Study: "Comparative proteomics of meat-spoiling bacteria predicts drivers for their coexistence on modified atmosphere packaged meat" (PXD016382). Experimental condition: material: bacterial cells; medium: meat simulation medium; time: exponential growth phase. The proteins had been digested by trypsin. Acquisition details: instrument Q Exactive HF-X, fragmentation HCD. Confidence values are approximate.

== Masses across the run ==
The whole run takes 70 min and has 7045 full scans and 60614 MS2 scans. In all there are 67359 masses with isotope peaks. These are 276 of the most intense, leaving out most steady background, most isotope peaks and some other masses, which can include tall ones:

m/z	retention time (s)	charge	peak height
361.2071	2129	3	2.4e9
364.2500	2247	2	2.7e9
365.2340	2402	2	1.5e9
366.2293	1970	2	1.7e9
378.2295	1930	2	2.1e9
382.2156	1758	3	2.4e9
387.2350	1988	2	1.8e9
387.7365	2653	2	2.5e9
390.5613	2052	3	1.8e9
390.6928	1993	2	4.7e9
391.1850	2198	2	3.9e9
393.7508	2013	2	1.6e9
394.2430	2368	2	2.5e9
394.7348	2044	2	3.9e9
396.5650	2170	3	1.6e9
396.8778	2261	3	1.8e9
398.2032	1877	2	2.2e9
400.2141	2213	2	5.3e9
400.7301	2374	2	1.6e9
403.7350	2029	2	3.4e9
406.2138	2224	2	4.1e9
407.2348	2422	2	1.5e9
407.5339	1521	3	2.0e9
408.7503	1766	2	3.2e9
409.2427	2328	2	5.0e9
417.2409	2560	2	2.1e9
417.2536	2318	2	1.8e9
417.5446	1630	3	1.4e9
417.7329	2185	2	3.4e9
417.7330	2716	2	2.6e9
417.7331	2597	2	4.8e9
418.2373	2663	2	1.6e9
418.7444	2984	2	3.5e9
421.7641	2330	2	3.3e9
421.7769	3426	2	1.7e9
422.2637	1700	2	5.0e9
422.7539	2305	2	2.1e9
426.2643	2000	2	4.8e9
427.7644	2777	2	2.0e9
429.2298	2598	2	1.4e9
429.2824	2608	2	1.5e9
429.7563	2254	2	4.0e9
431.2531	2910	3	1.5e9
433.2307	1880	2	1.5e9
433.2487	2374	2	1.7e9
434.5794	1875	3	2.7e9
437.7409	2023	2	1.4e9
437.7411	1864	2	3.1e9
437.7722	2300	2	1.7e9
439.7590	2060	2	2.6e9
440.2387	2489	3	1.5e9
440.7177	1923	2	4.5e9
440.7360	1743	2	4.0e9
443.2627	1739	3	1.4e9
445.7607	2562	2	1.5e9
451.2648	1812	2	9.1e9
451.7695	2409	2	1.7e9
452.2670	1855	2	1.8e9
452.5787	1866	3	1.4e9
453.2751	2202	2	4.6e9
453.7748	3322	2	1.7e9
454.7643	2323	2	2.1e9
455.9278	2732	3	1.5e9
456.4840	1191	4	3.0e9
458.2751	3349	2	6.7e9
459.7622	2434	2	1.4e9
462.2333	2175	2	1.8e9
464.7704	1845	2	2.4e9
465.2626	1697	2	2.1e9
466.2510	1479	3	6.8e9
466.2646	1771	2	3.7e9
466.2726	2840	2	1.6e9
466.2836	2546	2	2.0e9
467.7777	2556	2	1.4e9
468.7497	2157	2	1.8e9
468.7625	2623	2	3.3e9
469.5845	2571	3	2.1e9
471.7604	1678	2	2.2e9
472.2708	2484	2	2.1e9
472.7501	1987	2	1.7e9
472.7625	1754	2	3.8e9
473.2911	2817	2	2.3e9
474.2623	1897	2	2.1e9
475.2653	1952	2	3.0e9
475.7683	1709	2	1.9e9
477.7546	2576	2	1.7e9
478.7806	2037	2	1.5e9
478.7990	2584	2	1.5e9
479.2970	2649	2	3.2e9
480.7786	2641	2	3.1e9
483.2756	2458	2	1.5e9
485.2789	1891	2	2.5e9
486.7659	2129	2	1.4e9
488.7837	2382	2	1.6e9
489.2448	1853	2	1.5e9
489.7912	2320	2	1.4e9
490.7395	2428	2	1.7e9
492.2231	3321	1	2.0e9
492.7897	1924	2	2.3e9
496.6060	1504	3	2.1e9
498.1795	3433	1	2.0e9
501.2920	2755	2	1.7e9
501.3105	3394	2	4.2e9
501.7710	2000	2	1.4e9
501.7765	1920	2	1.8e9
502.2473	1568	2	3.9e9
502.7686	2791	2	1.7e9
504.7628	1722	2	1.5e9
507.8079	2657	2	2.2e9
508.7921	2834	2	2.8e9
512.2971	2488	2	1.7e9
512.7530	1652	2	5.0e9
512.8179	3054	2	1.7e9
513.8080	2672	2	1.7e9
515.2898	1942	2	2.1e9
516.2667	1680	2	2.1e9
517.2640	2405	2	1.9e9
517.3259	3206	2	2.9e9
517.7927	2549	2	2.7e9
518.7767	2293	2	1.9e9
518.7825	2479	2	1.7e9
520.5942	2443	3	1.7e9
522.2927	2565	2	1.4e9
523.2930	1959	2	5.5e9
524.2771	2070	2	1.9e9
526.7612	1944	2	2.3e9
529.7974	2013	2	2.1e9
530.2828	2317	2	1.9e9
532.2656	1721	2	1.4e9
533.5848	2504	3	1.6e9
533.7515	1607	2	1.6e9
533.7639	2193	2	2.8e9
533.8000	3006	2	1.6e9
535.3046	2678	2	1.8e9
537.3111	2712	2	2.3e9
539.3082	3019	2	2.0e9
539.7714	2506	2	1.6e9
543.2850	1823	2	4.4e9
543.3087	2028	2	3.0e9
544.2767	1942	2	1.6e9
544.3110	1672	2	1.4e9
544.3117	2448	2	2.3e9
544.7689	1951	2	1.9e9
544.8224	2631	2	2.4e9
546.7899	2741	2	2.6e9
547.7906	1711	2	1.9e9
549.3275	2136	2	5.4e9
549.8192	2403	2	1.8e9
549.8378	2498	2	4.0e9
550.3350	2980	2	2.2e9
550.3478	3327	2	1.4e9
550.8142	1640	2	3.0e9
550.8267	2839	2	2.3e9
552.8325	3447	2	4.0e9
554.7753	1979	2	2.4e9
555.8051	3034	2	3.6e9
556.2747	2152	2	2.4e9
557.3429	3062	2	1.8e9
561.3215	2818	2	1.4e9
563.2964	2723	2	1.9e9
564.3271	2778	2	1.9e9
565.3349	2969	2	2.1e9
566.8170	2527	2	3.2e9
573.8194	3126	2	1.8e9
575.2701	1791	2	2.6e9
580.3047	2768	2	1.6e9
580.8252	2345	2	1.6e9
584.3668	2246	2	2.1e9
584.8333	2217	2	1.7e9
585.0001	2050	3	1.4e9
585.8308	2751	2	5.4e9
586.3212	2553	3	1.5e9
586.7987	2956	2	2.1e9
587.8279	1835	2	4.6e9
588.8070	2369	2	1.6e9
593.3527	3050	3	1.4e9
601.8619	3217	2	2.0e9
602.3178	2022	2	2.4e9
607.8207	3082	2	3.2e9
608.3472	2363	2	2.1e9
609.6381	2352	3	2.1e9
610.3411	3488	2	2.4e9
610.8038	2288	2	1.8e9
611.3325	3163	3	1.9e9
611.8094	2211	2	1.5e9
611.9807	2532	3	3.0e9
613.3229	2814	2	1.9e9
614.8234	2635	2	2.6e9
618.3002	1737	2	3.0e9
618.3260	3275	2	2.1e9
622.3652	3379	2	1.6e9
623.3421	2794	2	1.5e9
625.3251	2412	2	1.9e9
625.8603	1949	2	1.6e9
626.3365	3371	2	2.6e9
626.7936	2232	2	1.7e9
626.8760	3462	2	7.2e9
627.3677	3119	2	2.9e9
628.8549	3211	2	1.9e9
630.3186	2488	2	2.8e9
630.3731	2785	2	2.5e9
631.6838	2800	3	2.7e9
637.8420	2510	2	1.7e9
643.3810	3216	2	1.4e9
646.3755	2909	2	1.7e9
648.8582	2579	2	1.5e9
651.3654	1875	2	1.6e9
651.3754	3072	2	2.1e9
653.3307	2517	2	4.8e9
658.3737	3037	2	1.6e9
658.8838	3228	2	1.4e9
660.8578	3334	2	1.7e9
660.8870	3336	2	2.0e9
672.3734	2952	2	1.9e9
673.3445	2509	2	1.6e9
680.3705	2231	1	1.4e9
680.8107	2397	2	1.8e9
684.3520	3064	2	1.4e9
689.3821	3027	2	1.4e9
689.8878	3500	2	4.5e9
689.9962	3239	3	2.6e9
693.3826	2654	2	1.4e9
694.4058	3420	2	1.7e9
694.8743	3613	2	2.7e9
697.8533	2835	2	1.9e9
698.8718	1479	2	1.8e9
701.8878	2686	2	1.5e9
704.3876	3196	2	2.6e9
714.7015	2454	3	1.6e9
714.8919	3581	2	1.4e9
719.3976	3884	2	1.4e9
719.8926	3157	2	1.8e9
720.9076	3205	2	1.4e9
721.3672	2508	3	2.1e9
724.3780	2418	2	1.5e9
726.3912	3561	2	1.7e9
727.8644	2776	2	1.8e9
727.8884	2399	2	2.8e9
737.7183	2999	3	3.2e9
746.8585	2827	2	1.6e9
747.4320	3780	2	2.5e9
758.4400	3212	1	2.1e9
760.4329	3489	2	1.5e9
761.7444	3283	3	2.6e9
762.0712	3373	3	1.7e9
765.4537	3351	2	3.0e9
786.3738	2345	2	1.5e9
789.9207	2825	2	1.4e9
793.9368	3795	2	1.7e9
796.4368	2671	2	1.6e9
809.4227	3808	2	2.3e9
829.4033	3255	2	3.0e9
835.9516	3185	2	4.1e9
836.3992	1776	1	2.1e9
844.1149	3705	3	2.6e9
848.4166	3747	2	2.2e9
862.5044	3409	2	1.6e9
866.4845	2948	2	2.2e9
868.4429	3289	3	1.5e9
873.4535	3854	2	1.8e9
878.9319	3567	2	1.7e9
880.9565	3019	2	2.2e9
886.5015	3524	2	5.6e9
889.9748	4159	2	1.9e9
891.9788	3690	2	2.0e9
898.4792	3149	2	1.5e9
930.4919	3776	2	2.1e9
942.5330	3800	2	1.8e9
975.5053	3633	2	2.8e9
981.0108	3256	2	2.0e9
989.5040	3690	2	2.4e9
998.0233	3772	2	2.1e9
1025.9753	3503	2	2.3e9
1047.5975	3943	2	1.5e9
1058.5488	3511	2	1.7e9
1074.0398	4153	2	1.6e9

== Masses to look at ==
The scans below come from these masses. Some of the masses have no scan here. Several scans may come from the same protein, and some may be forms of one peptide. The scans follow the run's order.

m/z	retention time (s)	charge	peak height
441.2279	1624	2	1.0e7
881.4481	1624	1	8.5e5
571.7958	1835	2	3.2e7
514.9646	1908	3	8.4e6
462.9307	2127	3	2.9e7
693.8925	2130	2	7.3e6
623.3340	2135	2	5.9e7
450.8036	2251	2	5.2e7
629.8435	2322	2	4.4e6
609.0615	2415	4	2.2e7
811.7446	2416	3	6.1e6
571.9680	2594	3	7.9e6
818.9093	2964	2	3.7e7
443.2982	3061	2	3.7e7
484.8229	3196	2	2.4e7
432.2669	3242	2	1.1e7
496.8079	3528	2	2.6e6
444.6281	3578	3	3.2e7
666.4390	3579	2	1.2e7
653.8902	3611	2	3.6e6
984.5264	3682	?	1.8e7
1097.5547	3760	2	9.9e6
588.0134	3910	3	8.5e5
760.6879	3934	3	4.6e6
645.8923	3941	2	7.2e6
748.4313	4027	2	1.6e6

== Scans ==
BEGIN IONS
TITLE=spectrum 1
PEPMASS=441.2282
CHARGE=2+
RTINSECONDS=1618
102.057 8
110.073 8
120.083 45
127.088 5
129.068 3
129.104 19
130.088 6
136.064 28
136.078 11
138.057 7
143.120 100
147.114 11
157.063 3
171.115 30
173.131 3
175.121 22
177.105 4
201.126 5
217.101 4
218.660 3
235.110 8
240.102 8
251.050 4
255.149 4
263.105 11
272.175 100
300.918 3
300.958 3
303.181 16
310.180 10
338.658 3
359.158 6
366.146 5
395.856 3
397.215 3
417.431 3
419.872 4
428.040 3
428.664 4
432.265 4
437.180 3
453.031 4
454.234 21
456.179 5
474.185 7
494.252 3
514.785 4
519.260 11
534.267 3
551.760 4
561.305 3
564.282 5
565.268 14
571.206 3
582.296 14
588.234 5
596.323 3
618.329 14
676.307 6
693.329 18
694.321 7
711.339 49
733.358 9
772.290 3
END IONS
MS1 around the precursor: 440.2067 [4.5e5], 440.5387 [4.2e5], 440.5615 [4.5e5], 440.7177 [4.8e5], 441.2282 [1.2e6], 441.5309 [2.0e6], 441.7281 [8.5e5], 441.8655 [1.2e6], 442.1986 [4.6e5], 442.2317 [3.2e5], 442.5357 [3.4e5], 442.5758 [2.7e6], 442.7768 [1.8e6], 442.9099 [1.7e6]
Fragment annotation: y1 = 147.11 | y2 = 310.18 | y3 = 397.22 | y4 = 454.23 | y5 = 582.30 | y6 = 711.34 | b2 = 171.12 | y1-H2O = 129.10 | y1-NH3 = 130.09 | y5-H2O = 564.28 | y5-NH3 = 565.27 | y6-H2O = 693.33 | a2 = 143.12 | Imm-E = 102.06 | Imm-Y = 136.08
Top hit: GLEQGSYK (prob. 0.99)
From: Glycerol-3-phosphate dehydrogenase [NAD(P)+] (gpsA, A0ABM9V2T0)

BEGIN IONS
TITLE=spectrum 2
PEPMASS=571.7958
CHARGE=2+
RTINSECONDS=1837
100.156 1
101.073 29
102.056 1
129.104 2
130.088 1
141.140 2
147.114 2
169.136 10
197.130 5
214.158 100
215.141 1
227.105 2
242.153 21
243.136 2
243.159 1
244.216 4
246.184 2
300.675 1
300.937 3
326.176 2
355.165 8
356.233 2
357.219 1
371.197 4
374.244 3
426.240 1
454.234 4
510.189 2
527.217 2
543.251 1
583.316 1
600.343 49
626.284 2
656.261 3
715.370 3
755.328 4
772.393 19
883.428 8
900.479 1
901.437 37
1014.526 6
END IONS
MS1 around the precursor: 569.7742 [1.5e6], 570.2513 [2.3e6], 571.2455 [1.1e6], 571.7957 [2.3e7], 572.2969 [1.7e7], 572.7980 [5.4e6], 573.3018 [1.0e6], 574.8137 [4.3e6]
Fragment annotation: y1 = 147.11 | y6 = 772.39 | y7 = 901.44 | y8 = 1014.53 | b2 = 242.15 | b3 = 371.20 | y1-H2O = 129.10 | y1-NH3 = 130.09 | y7-H2O = 883.43 | a1 = 101.07 | a2 = 214.16 | internal-LE-CO = 215.14 | internal-LE = 243.14 | Imm-E = 102.06
Top hit: QLEQEDRPK (prob. 0.70) / another sequence or form (prob. 0.30)
From: YutD family protein (KIJ12_02595, A0A9Q3XSX2), if the peptide is right

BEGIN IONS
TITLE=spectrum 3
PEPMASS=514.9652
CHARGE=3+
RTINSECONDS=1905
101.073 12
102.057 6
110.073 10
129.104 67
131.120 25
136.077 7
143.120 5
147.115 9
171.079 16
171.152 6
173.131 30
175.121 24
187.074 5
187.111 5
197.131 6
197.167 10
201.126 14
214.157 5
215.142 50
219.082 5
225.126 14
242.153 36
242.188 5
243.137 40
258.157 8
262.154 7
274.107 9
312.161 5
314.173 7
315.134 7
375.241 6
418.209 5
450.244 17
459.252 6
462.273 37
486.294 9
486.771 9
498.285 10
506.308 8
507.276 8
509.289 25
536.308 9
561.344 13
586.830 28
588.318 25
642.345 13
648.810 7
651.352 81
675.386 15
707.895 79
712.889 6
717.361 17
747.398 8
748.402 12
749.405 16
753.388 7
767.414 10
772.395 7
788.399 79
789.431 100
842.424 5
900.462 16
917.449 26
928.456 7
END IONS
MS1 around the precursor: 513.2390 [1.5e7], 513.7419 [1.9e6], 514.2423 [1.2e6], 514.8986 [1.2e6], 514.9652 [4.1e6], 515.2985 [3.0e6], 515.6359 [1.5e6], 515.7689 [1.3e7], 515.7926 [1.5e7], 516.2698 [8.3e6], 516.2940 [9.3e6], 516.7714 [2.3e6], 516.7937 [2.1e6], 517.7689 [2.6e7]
Fragment annotation: y1 = 175.12 | y4 2+ = 258.16 | y8 2+ = 486.77 | y9 2+ = 536.31 | y10 2+ = 586.83 | y11 2+ = 651.35 | y12 2+ = 707.90 | b2 = 242.19 | y4-NH3 = 498.29 | y7-NH3 = 842.42 | y11-H2O 2+ = 642.35 | p-NH3 3+ = 509.29 | Imm-Q = 101.07 | Imm-E = 102.06
Top hit: KLETVLSQEPSRR (prob. 0.99)
From: Phosphonate ABC transporter permease protein phnE1 (TC 3.A.1.9.1) (C122C_0271, A0ABP2B9S2)
Likely co-fragmented peptide: IEAEGLQDR, charge 2, m/z 515.77; its peaks: b2 = 243.14 | b3 = 314.17 | y3 = 418.21 | y5 = 588.32 | y6 = 717.36 | y7 = 788.40 | y8 = 917.45

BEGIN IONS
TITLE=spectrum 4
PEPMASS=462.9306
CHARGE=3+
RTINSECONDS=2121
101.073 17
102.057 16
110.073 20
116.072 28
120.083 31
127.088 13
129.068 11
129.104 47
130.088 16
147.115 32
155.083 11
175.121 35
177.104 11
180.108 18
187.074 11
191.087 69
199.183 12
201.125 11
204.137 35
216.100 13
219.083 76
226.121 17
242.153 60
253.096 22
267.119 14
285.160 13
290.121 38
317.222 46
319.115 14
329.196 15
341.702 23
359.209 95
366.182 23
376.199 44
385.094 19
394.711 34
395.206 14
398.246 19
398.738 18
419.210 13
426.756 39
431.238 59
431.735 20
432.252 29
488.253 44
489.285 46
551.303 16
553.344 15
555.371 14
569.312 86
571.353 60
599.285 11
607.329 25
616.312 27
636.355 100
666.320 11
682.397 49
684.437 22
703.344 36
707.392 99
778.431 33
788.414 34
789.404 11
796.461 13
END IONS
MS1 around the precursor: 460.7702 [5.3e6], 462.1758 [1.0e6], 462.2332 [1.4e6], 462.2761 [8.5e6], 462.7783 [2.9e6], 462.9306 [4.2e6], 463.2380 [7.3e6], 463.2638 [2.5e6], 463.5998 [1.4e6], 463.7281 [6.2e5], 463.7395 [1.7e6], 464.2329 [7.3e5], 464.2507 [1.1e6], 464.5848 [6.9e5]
Fragment annotation: y1 = 175.12 | y3 = 359.21 | y3 2+ = 180.11 | y4 = 488.25 | y5 = 616.31 | y6 = 703.34 | b5 = 571.35 | b6 = 684.44 | y5-NH3 = 599.29 | b5-H2O = 553.34 | Imm-Q = 101.07 | Imm-E = 102.06
Top hit: KLETVLSQEPSR (prob. 0.99)
From: Phosphonate ABC transporter permease protein phnE1 (TC 3.A.1.9.1) (C122C_0271, A0ABP2B9S2)
Likely co-fragmented peptide: AGLIHDIGK, charge 2, m/z 462.28; its peaks: b2 = 129.07 | y1 = 147.12 | y2 = 204.14 | b3 = 242.15 | y3 = 317.22 | y4 = 432.25 | y5 = 569.31 | b6 = 607.33 | y6 = 682.40

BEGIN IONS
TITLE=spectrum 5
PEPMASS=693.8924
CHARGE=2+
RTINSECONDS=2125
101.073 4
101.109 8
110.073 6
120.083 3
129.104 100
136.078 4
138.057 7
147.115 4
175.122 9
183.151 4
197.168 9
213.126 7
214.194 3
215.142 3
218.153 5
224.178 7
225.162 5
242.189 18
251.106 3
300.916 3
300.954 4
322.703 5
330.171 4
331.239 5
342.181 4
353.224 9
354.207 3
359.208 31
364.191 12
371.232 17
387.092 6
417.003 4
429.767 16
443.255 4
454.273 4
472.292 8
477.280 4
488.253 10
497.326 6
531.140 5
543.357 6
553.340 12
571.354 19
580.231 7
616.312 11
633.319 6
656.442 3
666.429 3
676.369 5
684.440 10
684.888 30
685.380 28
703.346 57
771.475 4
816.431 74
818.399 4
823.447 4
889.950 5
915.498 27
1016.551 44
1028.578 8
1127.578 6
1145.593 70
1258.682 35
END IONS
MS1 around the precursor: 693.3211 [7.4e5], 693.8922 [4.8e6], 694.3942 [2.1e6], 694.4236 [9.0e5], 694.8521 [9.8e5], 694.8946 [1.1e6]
Same neutral mass as scan 4, at another charge and at about the same time. Recurring here: scan 4's b5, b6, y1, y3, y4, y5 and y6.
Fragment annotation: y1 = 175.12 | y3 = 359.21 | y4 = 488.25 | y5 = 616.31 | y6 = 703.35 | y7 = 816.43 | y8 = 915.50 | y9 = 1016.55 | y10 = 1145.59 | y11 = 1258.68 | b2 = 242.19 | b3 = 371.23 | b5 = 571.35 | b6 = 684.44 | b7 = 771.48 | b9 = 1028.58 | y3-NH3 = 342.18 | y10-H2O = 1127.58 | b2-H2O = 224.18 | b2-NH3 = 225.16 | b3-H2O = 353.22 | b3-NH3 = 354.21 | b4-H2O = 454.27 | b5-H2O = 553.34 | b6-H2O = 666.43 | a1 = 101.11 | a2 = 214.19 | a5 = 543.36 | a6 = 656.44 | p-H2O 2+ = 684.89 | p-NH3 2+ = 685.38 | internal-ETV = 330.17 | internal-LETV = 443.26 | Imm-Q = 101.07
Top hit: KLETVLSQEPSR (prob. 0.99)
From: Phosphonate ABC transporter permease protein phnE1 (TC 3.A.1.9.1) (C122C_0271, A0ABP2B9S2)

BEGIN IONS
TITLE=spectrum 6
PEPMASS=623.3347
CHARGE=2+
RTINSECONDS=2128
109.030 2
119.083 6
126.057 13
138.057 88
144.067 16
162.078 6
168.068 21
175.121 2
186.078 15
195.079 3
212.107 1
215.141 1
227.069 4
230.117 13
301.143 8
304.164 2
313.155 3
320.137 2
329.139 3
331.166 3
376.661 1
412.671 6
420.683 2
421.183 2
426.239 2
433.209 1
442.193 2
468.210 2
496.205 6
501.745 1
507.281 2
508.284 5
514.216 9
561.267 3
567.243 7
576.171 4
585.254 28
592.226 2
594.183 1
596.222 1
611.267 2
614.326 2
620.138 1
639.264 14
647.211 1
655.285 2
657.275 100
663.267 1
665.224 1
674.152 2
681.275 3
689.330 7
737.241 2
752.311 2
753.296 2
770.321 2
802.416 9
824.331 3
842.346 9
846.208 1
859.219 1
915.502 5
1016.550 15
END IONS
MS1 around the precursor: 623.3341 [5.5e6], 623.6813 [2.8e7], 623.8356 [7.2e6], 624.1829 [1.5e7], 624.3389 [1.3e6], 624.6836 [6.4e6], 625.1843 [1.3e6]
Fragment annotation: y1 = 175.12 | y2 = 304.16 | y3 = 433.21 | y4 = 561.27 | y5 = 689.33 | y6 = 802.42 | y7 = 915.50 | y8 = 1016.55 | b2 = 230.12 | b3 = 331.17 | b2-H2O = 212.11 | b3-H2O = 313.16 | b4-H2O = 426.24 | p-H2O 2+ = 614.33
Top hit: TQTLLQQEER (prob. 0.90)
From: YutD family protein (KIJ12_02595, A0A9Q3XSX2)

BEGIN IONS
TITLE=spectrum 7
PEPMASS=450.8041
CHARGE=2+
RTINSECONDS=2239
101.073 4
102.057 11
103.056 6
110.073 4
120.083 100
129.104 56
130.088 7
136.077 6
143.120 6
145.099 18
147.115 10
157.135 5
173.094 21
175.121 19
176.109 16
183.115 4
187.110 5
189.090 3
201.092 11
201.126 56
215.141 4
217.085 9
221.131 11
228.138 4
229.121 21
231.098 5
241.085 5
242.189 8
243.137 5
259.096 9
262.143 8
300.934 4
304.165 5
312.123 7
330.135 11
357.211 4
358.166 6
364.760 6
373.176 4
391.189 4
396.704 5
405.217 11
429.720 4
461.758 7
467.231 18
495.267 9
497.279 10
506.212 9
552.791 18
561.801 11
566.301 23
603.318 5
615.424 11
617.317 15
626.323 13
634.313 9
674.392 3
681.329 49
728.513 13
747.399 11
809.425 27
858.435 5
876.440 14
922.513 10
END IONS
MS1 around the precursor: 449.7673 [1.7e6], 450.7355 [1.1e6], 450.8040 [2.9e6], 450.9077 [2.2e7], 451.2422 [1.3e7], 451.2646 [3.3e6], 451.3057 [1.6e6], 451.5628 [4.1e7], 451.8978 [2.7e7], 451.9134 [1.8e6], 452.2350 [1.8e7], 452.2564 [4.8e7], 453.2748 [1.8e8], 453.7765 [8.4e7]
Fragment annotation: y1 = 147.12 | y6 = 615.42 | y7 = 728.51 | y7 2+ = 364.76 | b2 = 173.09 | y1-H2O = 129.10 | y1-NH3 = 130.09 | a2 = 145.10
Top hit: TALGGILKK (prob. 0.50) / another sequence or form (prob. 0.50)
From: Myoglobin (MB, P68082, Equus caballus), a common contaminant, if the peptide is right

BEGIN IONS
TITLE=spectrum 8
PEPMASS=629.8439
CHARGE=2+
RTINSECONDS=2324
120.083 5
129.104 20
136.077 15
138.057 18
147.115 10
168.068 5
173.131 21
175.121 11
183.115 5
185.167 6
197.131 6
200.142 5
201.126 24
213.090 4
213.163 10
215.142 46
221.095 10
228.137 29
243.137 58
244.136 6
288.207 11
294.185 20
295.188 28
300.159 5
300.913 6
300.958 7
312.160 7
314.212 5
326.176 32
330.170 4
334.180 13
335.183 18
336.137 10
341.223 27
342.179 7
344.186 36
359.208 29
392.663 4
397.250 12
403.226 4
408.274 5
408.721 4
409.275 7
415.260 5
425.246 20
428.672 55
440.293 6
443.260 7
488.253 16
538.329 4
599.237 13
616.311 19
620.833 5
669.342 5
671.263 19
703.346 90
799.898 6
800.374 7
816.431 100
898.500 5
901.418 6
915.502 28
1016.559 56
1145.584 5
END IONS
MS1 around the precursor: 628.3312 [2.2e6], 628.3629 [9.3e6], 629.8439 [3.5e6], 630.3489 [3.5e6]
Compared with scan 4, this peptide measures about 128.10 Da lighter. The peaks in common include scan 4's y1, y3, y4, y5 and y6. Moved by the same mass: scan 4's b5 to 443.26 (b4 here).
Fragment annotation: y1 = 175.12 | y3 = 359.21 | y4 = 488.25 | y5 = 616.31 | y6 = 703.35 | y7 = 816.43 | y7 2+ = 408.72 | y8 = 915.50 | y9 = 1016.56 | y10 = 1145.58 | b2 = 243.14 | b3 = 344.19 | b4 = 443.26 | y3-NH3 = 342.18 | b3-H2O = 326.18 | b4-H2O = 425.25 | b5-H2O = 538.33 | a2 = 215.14 | a4 = 415.26 | p-H2O 2+ = 620.83 | internal-TV-CO = 173.13 | internal-TV-H2O = 183.12 | internal-VL-CO = 185.17 | internal-TV = 201.13 | internal-VL = 213.16 | internal-ETV-H2O = 312.16 | internal-TVL = 314.21 | internal-ETV = 330.17
Top hit: LETVLSQEPSR (prob. 0.99)
From: Phosphonate ABC transporter permease protein phnE1 (TC 3.A.1.9.1) (C122C_0271, A0ABP2B9S2)

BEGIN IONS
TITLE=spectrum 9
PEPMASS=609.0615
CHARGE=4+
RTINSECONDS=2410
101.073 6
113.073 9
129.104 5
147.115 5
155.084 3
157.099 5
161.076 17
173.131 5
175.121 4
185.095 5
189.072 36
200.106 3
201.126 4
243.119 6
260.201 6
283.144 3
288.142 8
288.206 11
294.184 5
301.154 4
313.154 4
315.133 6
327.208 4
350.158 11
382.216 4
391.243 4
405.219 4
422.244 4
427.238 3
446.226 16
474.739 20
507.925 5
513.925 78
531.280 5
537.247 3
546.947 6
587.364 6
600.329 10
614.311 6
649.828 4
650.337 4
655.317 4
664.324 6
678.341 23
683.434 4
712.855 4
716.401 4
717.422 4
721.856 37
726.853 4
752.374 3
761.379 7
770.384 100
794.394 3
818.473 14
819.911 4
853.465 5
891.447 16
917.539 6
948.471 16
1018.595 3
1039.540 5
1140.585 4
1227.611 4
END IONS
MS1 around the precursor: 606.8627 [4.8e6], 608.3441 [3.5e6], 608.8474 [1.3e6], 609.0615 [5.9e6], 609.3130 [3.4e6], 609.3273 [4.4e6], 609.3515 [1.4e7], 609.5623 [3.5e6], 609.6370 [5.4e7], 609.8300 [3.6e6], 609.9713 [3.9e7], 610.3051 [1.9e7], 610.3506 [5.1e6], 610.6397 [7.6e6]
Fragment annotation: y1 = 147.12 | y11 2+ = 664.32 | y15 2+ = 891.45 | y16 2+ = 948.47 | y17 3+ = 678.34 | y1-H2O = 129.10 | y11-H2O 2+ = 655.32 | Imm-Q = 101.07
Top hit: LWTHNLNQVEEINQQHTNSK (prob. 0.90)
From: Glycerol-3-phosphate dehydrogenase [NAD(P)+] (gpsA, A0ABM9V2T0)
Likely co-fragmented peptide: GMVPSGASTGEHEAVELR, charge 3, m/z 609.64; its peaks: y1 = 175.12 | b2 = 189.07 | b3 = 288.14 | y2 = 288.21 | y6 = 716.40 | y7 = 853.47 | y10 = 1140.59 | y11 = 1227.61

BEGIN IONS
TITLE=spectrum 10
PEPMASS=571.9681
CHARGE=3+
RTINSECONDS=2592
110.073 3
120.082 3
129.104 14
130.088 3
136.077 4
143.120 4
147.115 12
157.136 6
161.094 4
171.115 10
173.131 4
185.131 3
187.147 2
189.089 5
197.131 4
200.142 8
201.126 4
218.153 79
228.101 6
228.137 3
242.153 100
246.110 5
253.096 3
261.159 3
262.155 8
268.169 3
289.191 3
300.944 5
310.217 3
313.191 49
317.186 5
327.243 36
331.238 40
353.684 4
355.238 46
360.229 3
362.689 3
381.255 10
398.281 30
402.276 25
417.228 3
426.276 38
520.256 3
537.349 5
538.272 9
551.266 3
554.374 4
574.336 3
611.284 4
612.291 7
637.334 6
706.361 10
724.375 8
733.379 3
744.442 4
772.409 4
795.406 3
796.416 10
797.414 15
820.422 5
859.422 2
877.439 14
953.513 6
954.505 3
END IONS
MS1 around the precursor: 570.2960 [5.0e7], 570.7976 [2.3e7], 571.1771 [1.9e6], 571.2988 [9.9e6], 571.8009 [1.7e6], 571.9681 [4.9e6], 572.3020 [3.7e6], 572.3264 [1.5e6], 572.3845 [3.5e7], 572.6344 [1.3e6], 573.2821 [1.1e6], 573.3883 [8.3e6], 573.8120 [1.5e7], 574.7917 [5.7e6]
Fragment annotation: y1 = 147.12 | y2 = 218.15 | y3 = 289.19 | y4 = 402.28 | y7 = 733.38 | y8 = 820.42 | y9 = 877.44 | b2 = 253.10 | b5 = 538.27 | b6 = 637.33 | b7 = 724.38 | b7 2+ = 362.69 | y1-H2O = 129.10 | y1-NH3 = 130.09 | y2-H2O = 200.14 | y2-NH3 = 201.13 | y9-H2O = 859.42 | b5-H2O = 520.26 | b7-H2O = 706.36 | b7-H2O 2+ = 353.68 | Imm-H = 110.07
Top hit: HDLTAVSIGSSDELAAK (prob. 0.99)
From: a variant or close relative of Glycerol-3-phosphate dehydrogenase [NAD(P)+] (gpsA, A0ABM9V2T0)

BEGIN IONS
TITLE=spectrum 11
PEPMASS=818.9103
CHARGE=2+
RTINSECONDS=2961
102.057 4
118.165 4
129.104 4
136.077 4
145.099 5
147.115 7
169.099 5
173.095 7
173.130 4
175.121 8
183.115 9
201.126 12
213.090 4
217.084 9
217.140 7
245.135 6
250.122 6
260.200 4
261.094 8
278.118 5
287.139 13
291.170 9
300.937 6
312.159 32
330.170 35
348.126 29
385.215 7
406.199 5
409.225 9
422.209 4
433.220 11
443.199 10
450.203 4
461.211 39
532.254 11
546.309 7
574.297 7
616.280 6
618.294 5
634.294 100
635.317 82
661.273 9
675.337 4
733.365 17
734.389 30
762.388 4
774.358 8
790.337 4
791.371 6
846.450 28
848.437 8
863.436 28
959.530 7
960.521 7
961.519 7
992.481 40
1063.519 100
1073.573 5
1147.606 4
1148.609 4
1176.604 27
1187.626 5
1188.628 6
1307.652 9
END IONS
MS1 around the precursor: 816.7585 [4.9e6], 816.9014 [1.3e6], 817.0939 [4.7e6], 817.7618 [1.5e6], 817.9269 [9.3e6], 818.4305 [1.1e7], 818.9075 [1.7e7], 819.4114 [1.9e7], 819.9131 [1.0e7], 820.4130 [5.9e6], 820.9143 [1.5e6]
Fragment annotation: y1 = 175.12 | y3 = 409.23 | y5 = 635.32 | y6 = 734.39 | y7 = 863.44 | y8 = 992.48 | y9 = 1063.52 | y10 = 1176.60 | y11 = 1307.65 | b2 = 201.13 | b3 = 330.17 | b4 = 461.21 | b5 = 574.30 | y5-NH3 = 618.29 | b2-H2O = 183.12 | b3-H2O = 312.16 | b4-H2O = 443.20 | a2 = 173.13 | a4 = 433.22 | internal-SE = 217.08 | internal-MI-CO = 217.14 | internal-MI = 245.14 | internal-EM = 261.09 | internal-SEM = 348.13 | Imm-E = 102.06 | Imm-Y = 136.08
Top hit: ISEMIAEEVPEAYR (prob. 0.99)
From: Glycerol-3-phosphate dehydrogenase [NAD(P)+] (gpsA, A0ABM9V2T0)

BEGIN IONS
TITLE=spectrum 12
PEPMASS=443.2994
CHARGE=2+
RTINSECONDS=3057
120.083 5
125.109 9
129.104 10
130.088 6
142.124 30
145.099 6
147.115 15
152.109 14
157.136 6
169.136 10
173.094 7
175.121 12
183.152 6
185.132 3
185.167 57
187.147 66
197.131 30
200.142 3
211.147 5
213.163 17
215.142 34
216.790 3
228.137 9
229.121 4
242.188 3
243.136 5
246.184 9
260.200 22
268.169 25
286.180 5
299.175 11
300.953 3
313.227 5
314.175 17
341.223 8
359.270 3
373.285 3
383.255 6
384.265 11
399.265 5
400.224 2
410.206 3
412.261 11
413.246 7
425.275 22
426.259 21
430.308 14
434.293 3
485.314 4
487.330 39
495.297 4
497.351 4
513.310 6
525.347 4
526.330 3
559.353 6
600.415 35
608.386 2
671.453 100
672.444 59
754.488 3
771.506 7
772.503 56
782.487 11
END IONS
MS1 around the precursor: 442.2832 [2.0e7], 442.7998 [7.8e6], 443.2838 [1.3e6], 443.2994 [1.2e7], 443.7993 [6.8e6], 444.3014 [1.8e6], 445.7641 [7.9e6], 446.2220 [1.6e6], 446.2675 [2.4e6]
Fragment annotation: y1 = 147.12 | y2 = 260.20 | y3 = 373.29 | y4 = 430.31 | y5 = 487.33 | y6 = 600.42 | y7 = 671.45 | y8 = 772.50 | b2 = 215.14 | b3 = 286.18 | b4 = 399.27 | b6 = 513.31 | y1-H2O = 129.10 | y1-NH3 = 130.09 | y2-H2O = 242.19 | y8-H2O = 754.49 | b2-H2O = 197.13 | b3-H2O = 268.17 | b6-H2O = 495.30 | b7-H2O = 608.39 | a2 = 187.15 | a6 = 485.31 | p-H2O 2+ = 434.29 | internal-TA-CO = 145.10 | internal-AL-CO = 157.14 | internal-TA = 173.09 | internal-AL = 185.13 | internal-LGG = 228.14 | internal-ALGG = 299.18 | internal-LGGI = 341.22
Top hit: LTALGGILK (prob. 0.99)
From: Myoglobin (MB, P68082, Equus caballus), a common contaminant

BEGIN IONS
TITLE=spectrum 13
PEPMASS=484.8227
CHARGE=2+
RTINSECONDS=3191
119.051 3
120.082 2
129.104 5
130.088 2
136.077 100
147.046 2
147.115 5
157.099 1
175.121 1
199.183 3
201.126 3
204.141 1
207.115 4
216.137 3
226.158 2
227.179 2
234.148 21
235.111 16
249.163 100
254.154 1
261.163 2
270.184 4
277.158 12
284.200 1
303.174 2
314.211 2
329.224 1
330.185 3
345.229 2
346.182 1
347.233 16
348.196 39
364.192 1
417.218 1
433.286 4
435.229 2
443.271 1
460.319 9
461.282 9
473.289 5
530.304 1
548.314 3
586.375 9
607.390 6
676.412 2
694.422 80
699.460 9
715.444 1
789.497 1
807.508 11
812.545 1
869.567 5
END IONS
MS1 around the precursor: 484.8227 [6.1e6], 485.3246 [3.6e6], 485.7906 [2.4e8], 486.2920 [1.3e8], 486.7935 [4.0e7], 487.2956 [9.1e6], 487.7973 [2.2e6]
Fragment annotation: y1 = 175.12 | y3 = 345.23 | y4 = 473.29 | y5 = 586.38 | y6 = 699.46 | y7 = 812.55 | y8 = 869.57 | b2 = 157.10 | b3 = 270.18 | b6-NH3 = 607.39 | a2 = 129.10
Top hit: VGILLQGLR (prob. 0.90)
From: PTS system, mannose-specific IIC component (C122C_1462, A0ABM9V6Q2)

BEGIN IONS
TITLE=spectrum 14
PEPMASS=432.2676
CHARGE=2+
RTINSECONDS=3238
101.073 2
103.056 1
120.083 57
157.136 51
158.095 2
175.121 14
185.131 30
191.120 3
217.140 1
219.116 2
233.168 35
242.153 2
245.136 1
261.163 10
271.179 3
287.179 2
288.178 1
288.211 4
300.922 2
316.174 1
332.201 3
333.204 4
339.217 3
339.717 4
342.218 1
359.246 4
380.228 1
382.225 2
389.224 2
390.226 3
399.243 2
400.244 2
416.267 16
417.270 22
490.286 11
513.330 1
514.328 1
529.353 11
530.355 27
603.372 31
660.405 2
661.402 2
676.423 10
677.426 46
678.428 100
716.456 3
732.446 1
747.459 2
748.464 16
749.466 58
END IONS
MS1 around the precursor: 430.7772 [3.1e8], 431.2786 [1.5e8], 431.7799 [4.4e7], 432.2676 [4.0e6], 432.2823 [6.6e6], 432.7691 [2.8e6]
Fragment annotation: y1 = 175.12 | y3 = 359.25 | y4 = 490.29 | y5 = 603.37 | y6 = 716.46 | b2 = 261.16 | y1-NH3 = 158.10 | y2-NH3 = 271.18 | y3-NH3 = 342.22 | a2 = 233.17 | internal-IMA = 316.17 | Imm-F = 120.08
Top hit: FIIMAIR (prob. 0.99)
From: Phosphonate ABC transporter permease protein phnE1 (TC 3.A.1.9.1) (C122C_0271, A0ABP2B9S2)
Likely co-fragmented peptide: LAFLQLR, charge 2, m/z 430.78; its peaks: b2 = 185.13 | b3 = 332.20 | y3 = 416.27 | y4 = 529.35 | y5 = 676.42 | y6 = 747.46

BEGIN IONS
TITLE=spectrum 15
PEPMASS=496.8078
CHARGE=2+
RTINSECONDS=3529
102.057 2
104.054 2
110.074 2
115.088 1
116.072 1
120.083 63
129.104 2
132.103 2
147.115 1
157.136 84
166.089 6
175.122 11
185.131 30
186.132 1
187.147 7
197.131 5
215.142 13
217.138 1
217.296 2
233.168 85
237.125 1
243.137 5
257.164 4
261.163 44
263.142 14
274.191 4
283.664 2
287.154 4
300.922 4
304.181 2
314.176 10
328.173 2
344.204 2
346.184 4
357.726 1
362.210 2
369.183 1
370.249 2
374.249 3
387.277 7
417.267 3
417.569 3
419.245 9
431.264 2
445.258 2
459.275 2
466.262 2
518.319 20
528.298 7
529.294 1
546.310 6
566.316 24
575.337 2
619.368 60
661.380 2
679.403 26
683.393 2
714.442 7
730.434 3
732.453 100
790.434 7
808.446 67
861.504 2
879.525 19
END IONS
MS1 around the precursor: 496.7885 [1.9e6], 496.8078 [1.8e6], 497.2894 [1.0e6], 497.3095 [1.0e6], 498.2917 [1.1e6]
Fragment annotation: y1 = 175.12 | y2 = 274.19 | y3 = 387.28 | y4 = 518.32 | y5 = 619.37 | y6 = 732.45 | y7 = 879.53 | b2 = 261.16 | b3 = 374.25 | y2-NH3 = 257.16 | y3-NH3 = 370.25 | y6-H2O = 714.44 | y6-H2O 2+ = 357.73 | y7-H2O 2+ = 431.26 | a2 = 233.17 | internal-LT-CO = 187.15 | internal-LT-H2O = 197.13 | internal-LT = 215.14 | internal-LTM-H2O = 328.17 | internal-MIV = 344.20 | internal-LTM = 346.18 | internal-FLT = 362.21 | Imm-M = 104.05 | Imm-F = 120.08
Top hit: LFLTMIVR (prob. 0.99)
From: PTS system, mannose-specific IIC component (C122C_1462, A0ABM9V6Q2)

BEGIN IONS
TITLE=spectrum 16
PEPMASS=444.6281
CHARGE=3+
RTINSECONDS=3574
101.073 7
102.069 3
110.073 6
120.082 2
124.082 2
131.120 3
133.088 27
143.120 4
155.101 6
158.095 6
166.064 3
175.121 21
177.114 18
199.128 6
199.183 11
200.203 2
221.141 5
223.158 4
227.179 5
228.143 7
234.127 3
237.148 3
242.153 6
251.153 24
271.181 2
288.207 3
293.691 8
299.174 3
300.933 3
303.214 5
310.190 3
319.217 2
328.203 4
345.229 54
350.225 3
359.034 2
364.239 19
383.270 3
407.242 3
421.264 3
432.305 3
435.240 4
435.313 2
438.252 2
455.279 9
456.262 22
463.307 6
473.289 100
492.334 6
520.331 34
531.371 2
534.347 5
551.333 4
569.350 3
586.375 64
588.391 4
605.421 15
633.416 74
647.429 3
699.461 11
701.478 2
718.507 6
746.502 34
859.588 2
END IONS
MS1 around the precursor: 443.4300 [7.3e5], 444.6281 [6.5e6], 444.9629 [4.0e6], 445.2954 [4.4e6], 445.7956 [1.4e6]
Relative to scan 13, this peptide measures about 363.23 Da heavier. Shared peaks include that scan's y1, y3, y4, y5 and y6. Moved by the same mass: scan 13's b2 to 520.33 (b5 here), b3 to 633.42 (b6 here).
Fragment annotation: y1 = 175.12 | y2 = 288.21 | y3 = 345.23 | y4 = 473.29 | y4 2+ = 237.15 | y5 = 586.38 | y5 2+ = 293.69 | y6 = 699.46 | b2 = 251.15 | b3 = 364.24 | b4 = 463.31 | b5 = 520.33 | b6 = 633.42 | b7 = 746.50 | b8 = 859.59 | y1-NH3 = 158.10 | y2-NH3 = 271.18 | y3-NH3 = 328.20 | y4-H2O = 455.28 | y4-NH3 = 456.26 | y5-NH3 = 569.35 | a2 = 223.16 | a4 = 435.31 | a5 = 492.33 | a6 = 605.42 | a7 = 718.51 | internal-IL-CO = 199.18 | internal-IL = 227.18 | internal-LQ = 242.15 | internal-LQG = 299.17 | internal-HLV = 350.23 | internal-LVGI = 383.27 | internal-HLVG = 407.24 | Imm-Q = 101.07 | Imm-H = 110.07
Top hit: LHLVGILLQGLR (prob. 0.99)
From: PTS system, mannose-specific IIC component (C122C_1462, A0ABM9V6Q2)

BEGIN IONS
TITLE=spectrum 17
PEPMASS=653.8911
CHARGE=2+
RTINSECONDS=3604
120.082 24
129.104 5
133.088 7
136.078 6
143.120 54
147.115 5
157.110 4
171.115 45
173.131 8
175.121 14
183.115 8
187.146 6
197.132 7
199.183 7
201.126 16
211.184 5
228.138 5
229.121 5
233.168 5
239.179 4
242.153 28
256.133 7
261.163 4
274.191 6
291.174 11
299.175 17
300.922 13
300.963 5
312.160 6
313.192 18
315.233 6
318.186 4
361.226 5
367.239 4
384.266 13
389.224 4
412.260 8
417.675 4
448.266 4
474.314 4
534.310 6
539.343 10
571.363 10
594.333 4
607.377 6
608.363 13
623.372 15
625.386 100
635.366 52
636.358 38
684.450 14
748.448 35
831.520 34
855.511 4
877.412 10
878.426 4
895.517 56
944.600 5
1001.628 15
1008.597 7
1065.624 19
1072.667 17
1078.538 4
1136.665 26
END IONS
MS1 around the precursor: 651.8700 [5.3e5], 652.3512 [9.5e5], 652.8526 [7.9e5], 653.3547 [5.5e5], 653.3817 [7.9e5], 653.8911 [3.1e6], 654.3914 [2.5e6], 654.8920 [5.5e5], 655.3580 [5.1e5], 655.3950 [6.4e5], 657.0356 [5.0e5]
Fragment annotation: y1 = 175.12 | y2 = 274.19 | y4 = 534.31 | y5 = 635.37 | y6 = 748.45 | y7 = 895.52 | y7 2+ = 448.27 | y8 = 1008.60 | y9 = 1065.62 | y10 = 1136.67 | b2 = 171.12 | b3 = 242.15 | b4 = 299.18 | b5 = 412.26 | y1-H2O = 157.11 | y5-CH4SO = 571.36 | y6-CH4SO = 684.45 | y7-CH4SO = 831.52 | y8-CH4SO = 944.60 | y9-CH4SO = 1001.63 | y10-CH4SO = 1072.67 | a2 = 143.12 | a5 = 384.27 | internal-VAG = 228.14 | internal-LF-CO = 233.17 | internal-LF = 261.16 | internal-GLF = 318.19 | internal-AGLF = 389.22 | Imm-F = 120.08
Top hit: AVAGLFLTM[Oxidation]IVR (prob. 0.99)
From: PTS system, mannose-specific IIC component (C122C_1462, A0ABM9V6Q2)

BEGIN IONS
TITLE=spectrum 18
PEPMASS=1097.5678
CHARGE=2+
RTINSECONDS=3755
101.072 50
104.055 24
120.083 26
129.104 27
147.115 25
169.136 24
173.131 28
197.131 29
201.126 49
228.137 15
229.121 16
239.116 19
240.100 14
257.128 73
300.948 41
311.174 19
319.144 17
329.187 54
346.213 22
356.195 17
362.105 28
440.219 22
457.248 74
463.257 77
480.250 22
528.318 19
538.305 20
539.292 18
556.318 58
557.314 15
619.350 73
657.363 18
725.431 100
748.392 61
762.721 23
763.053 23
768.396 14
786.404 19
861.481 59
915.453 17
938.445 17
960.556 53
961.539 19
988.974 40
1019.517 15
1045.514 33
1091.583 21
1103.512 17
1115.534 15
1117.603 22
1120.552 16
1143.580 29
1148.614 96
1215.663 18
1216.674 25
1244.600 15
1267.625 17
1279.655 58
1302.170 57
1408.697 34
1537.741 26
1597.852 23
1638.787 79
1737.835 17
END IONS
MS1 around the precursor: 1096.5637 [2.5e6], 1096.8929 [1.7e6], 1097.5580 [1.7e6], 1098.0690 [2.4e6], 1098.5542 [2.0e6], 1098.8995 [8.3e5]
Fragment annotation: y1 = 147.12 | y4 = 463.26 | y6 = 619.35 | y7 = 748.39 | y8 = 861.48 | y9 = 960.56 | y10 = 1091.58 | y11 = 1148.61 | y12 = 1279.66 | y13 = 1408.70 | y14 = 1537.74 | y15 = 1638.79 | b2 = 201.13 | b3 = 329.19 | b4 = 457.25 | b5 = 556.32 | b6 = 657.36 | b7 = 786.40 | b8 = 915.45 | b10 = 1103.51 | y1-H2O = 129.10 | y18-NH3 2+ = 988.97 | y19-NH3 2+ = 1045.51 | b3-H2O = 311.17 | b4-NH3 = 440.22 | b5-H2O = 538.31 | b5-NH3 = 539.29 | b7-H2O = 768.40 | a2 = 173.13 | a5 = 528.32 | internal-QV = 228.14 | internal-QQ = 257.13 | internal-QQV = 356.20 | Imm-Q = 101.07 | Imm-M = 104.06
Top hit: SLQQVTEEMGMVIEGVNTTK (prob. 0.90)
From: Glycerol-3-phosphate dehydrogenase [NAD(P)+] (gpsA, A0ABM9V2T0)

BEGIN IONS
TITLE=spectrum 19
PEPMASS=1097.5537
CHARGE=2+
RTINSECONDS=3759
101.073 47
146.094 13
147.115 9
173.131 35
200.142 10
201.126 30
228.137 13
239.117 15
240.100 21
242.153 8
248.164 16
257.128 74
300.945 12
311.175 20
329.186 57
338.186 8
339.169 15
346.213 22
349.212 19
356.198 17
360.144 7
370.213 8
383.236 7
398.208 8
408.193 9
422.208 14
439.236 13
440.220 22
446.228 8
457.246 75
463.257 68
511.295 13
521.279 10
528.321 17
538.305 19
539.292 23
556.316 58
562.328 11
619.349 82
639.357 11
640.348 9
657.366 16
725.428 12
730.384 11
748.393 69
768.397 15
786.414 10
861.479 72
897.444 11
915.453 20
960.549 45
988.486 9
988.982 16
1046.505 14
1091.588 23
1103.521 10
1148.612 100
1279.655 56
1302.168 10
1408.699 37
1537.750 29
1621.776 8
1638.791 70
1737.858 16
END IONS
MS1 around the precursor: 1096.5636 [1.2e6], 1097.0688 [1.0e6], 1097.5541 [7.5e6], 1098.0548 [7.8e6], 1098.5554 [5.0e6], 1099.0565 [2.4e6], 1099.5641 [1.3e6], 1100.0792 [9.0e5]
The same precursor as scan 18 and at about the same time. Shared peaks include scan 18's y8, y9, y10, y11, y12, y13, y14 and y15.
Fragment annotation: y1 = 147.12 | y2 = 248.16 | y3 = 349.21 | y4 = 463.26 | y5 = 562.33 | y6 = 619.35 | y7 = 748.39 | y8 = 861.48 | y9 = 960.55 | y10 = 1091.59 | y11 = 1148.61 | y12 = 1279.66 | y13 = 1408.70 | y14 = 1537.75 | y15 = 1638.79 | y16 = 1737.86 | b2 = 201.13 | b3 = 329.19 | b4 = 457.25 | b5 = 556.32 | b6 = 657.37 | b7 = 786.41 | b8 = 915.45 | b9 = 1046.51 | b10 = 1103.52 | y4-NH3 = 446.23 | y7-H2O = 730.38 | y15-NH3 = 1621.78 | y18-H2O 2+ = 988.49 | y18-NH3 2+ = 988.98 | b3-H2O = 311.18 | b4-H2O = 439.24 | b4-NH3 = 440.22 | b5-H2O = 538.31 | b5-NH3 = 539.29 | b6-H2O = 639.36 | b7-H2O = 768.40 | b8-H2O = 897.44 | a2 = 173.13 | a5 = 528.32 | internal-QV-CO = 200.14 | internal-QV = 228.14 | internal-LQ = 242.15 | internal-QQ = 257.13 | internal-QQV = 356.20 | internal-TEE = 360.14 | internal-LQQ = 370.21 | Imm-Q = 101.07
Top hit: SLQQVTEEMGMVIEGVNTTK (prob. 0.99)
From: Glycerol-3-phosphate dehydrogenase [NAD(P)+] (gpsA, A0ABM9V2T0)

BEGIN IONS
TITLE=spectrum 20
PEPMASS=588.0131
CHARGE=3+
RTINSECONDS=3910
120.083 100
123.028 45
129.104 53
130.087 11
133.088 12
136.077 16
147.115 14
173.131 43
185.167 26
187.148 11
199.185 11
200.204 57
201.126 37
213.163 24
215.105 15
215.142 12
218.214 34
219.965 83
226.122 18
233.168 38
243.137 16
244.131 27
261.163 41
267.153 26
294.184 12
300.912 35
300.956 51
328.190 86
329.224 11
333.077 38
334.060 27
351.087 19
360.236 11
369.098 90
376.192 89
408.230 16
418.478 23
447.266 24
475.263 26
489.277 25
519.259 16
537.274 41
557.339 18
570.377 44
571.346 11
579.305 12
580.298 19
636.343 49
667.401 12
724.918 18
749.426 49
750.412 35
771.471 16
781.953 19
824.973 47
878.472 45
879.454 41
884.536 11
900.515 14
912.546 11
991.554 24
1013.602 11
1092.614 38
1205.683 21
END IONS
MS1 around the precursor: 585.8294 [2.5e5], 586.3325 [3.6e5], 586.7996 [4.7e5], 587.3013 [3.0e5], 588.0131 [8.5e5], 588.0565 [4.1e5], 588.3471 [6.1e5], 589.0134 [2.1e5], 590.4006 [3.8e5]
Fragment annotation: y1 = 147.12 | y2 = 294.18 | y3 = 408.23 | y4 = 537.27 | y5 = 636.34 | y6 = 749.43 | y7 = 878.47 | y8 = 991.55 | y9 = 1092.61 | y10 = 1205.68 | y11 2+ = 667.40 | y12 2+ = 724.92 | y14 2+ = 824.97 | b2 = 201.13 | b5 = 557.34 | b7 = 771.47 | b9 = 1013.60 | y1-H2O = 129.10 | y1-NH3 = 130.09 | y4-H2O = 519.26 | a2 = 173.13 | Imm-F = 120.08
Top hit: ISIDKLTLELVENFK (prob. 0.99)
From: YutD family protein (KIJ12_02595, A0A9Q3XSX2)

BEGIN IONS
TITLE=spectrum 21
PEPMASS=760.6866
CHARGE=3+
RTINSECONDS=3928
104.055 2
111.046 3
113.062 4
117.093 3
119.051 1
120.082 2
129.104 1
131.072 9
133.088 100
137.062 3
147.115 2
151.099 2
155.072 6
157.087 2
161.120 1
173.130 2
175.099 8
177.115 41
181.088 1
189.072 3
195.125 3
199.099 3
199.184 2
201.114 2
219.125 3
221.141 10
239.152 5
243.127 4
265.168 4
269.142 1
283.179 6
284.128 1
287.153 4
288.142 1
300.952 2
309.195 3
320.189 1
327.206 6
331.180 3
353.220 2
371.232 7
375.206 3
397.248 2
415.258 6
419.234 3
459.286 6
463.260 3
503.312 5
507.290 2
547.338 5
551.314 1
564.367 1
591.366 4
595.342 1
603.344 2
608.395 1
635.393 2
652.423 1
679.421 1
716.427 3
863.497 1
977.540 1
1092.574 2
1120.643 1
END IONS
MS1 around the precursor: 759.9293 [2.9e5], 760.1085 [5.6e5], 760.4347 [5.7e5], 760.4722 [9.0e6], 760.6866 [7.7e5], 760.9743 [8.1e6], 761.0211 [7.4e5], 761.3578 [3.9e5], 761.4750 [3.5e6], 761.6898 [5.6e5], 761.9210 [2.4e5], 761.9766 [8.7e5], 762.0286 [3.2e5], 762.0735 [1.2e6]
Fragment annotation: nothing assigned
Top hit: none found

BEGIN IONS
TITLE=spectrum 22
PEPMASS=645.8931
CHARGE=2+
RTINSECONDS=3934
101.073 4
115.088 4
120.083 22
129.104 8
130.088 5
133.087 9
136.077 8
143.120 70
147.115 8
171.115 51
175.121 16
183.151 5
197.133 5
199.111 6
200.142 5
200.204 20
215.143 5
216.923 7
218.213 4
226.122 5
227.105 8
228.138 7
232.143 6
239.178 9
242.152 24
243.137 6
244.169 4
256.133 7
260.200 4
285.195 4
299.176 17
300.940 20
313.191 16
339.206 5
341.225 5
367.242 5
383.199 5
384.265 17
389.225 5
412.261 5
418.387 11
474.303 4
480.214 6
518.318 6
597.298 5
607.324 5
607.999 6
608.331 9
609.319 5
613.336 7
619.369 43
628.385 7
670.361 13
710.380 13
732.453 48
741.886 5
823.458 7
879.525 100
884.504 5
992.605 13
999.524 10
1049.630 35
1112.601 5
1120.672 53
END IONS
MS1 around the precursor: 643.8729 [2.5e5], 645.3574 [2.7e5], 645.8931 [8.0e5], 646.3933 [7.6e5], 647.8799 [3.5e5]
Against scan 17, the neutral mass is about 16.00 Da lighter. The peaks in common include scan 17's b2, b3, b4, b5 and y1. Shifted by that mass: scan 17's y4 to 518.32, y5 to 619.37, y6 to 732.45, y7 to 879.53, y8 to 992.61.
Fragment annotation: y1 = 175.12 | y4 = 518.32 | y5 = 619.37 | y6 = 732.45 | y7 = 879.53 | y8 = 992.61 | y9 = 1049.63 | y10 = 1120.67 | b2 = 171.12 | b3 = 242.15 | b4 = 299.18 | b5 = 412.26 | a2 = 143.12 | a5 = 384.27 | internal-LT-H2O = 197.13 | internal-LT = 215.14 | internal-VAG = 228.14 | internal-VAGL = 341.23 | internal-AGLF = 389.23 | Imm-F = 120.08
Top hit: AVAGLFLTMIVR (prob. 0.99)
From: PTS system, mannose-specific IIC component (C122C_1462, A0ABM9V6Q2)

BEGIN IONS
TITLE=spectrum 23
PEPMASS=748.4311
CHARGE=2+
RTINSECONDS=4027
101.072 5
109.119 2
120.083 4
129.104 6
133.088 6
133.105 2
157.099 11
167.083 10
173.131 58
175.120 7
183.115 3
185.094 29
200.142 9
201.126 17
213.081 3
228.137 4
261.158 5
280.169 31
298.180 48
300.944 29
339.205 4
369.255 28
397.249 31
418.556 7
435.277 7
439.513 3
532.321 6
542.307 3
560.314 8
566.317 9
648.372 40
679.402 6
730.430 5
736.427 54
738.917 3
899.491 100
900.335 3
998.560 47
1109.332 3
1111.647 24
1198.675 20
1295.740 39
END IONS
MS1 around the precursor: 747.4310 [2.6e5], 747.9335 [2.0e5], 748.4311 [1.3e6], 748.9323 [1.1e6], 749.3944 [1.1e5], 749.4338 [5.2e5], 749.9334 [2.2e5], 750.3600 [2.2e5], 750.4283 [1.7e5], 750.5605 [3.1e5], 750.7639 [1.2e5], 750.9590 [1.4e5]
Fragment annotation: y1 = 175.12 | y3 = 435.28 | y4 = 566.32 | y5 = 679.40 | y6 = 736.43 | y7 = 899.49 | y8 = 998.56 | y9 = 1111.65 | y10 = 1198.68 | y11 = 1295.74 | y11 2+ = 648.37 | b2 = 201.13 | b3 = 298.18 | b2-H2O = 183.12 | b3-H2O = 280.17 | a2 = 173.13 | internal-PS-CO = 157.10 | internal-PS-H2O = 167.08 | internal-PS = 185.09 | internal-VPSL = 397.25 | internal-PSLVY = 560.31 | Imm-F = 120.08
Top hit: TVPSLVYGLMFIR (prob. 0.99)
From: Phosphonate ABC transporter permease protein phnE1 (TC 3.A.1.9.1) (C122C_0271, A0ABP2B9S2)

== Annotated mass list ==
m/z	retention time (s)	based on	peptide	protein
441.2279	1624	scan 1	GLEQGSYK	gpsA
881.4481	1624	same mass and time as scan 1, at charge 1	GLEQGSYK	gpsA
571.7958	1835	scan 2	QLEQEDRPK (uncertain)	YutD family protein (A0A9Q3XSX2), if the peptide is right
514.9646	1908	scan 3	KLETVLSQEPSRR	Phosphonate ABC transporter permease protein phnE1 (TC 3.A.1.9.1) (A0ABP2B9S2)
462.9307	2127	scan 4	KLETVLSQEPSR	Phosphonate ABC transporter permease protein phnE1 (TC 3.A.1.9.1) (A0ABP2B9S2)
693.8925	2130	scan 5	KLETVLSQEPSR	Phosphonate ABC transporter permease protein phnE1 (TC 3.A.1.9.1) (A0ABP2B9S2)
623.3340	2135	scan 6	TQTLLQQEER	YutD family protein (A0A9Q3XSX2)
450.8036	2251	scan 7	TALGGILKK (only a guess)	MB of Equus caballus, a contaminant, if the peptide is right
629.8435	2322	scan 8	LETVLSQEPSR	Phosphonate ABC transporter permease protein phnE1 (TC 3.A.1.9.1) (A0ABP2B9S2)
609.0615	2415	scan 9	LWTHNLNQVEEINQQHTNSK	gpsA
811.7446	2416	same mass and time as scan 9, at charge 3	LWTHNLNQVEEINQQHTNSK	gpsA
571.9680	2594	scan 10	HDLTAVSIGSSDELAAK	a variant or close relative of gpsA
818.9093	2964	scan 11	ISEMIAEEVPEAYR	gpsA
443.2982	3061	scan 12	LTALGGILK	MB of Equus caballus, a contaminant
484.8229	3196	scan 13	VGILLQGLR	PTS system, mannose-specific IIC component (A0ABM9V6Q2)
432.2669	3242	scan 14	FIIMAIR	Phosphonate ABC transporter permease protein phnE1 (TC 3.A.1.9.1) (A0ABP2B9S2)
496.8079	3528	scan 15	LFLTMIVR	PTS system, mannose-specific IIC component (A0ABM9V6Q2)
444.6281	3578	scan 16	LHLVGILLQGLR	PTS system, mannose-specific IIC component (A0ABM9V6Q2)
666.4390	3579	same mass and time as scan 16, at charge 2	LHLVGILLQGLR	PTS system, mannose-specific IIC component (A0ABM9V6Q2)
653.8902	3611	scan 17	AVAGLFLTM[Oxidation]IVR	PTS system, mannose-specific IIC component (A0ABM9V6Q2)
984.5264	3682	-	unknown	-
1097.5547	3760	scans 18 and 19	SLQQVTEEMGMVIEGVNTTK	gpsA
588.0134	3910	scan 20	ISIDKLTLELVENFK	YutD family protein (A0A9Q3XSX2)
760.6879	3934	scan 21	unknown	-
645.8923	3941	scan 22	AVAGLFLTMIVR	PTS system, mannose-specific IIC component (A0ABM9V6Q2)
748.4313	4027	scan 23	TVPSLVYGLMFIR	Phosphonate ABC transporter permease protein phnE1 (TC 3.A.1.9.1) (A0ABP2B9S2)

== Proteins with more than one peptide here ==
- Scans 1, 9, 10, 11, 18 and 19: 5 peptides of Glycerol-3-phosphate dehydrogenase [NAD(P)+] (gpsA, A0ABM9V2T0) or of its close relatives.
- Scans 3, 4, 5, 8, 14 and 23: 5 peptides of Phosphonate ABC transporter permease protein phnE1 (TC 3.A.1.9.1) (C122C_0271, A0ABP2B9S2). These scans cover residues 4-16 and 117-136 of its 255 residues.
- Scans 6 and 20: 2 peptides of YutD family protein (KIJ12_02595, A0A9Q3XSX2). These scans cover residues 8-17 and 30-44 of its 176 residues. Scan 2 may belong here too.
- Scans 13, 15, 16, 17 and 22: 4 peptides of PTS system, mannose-specific IIC component (C122C_1462, A0ABM9V6Q2). These scans cover residues 105-116 and 141-152 of its 269 residues.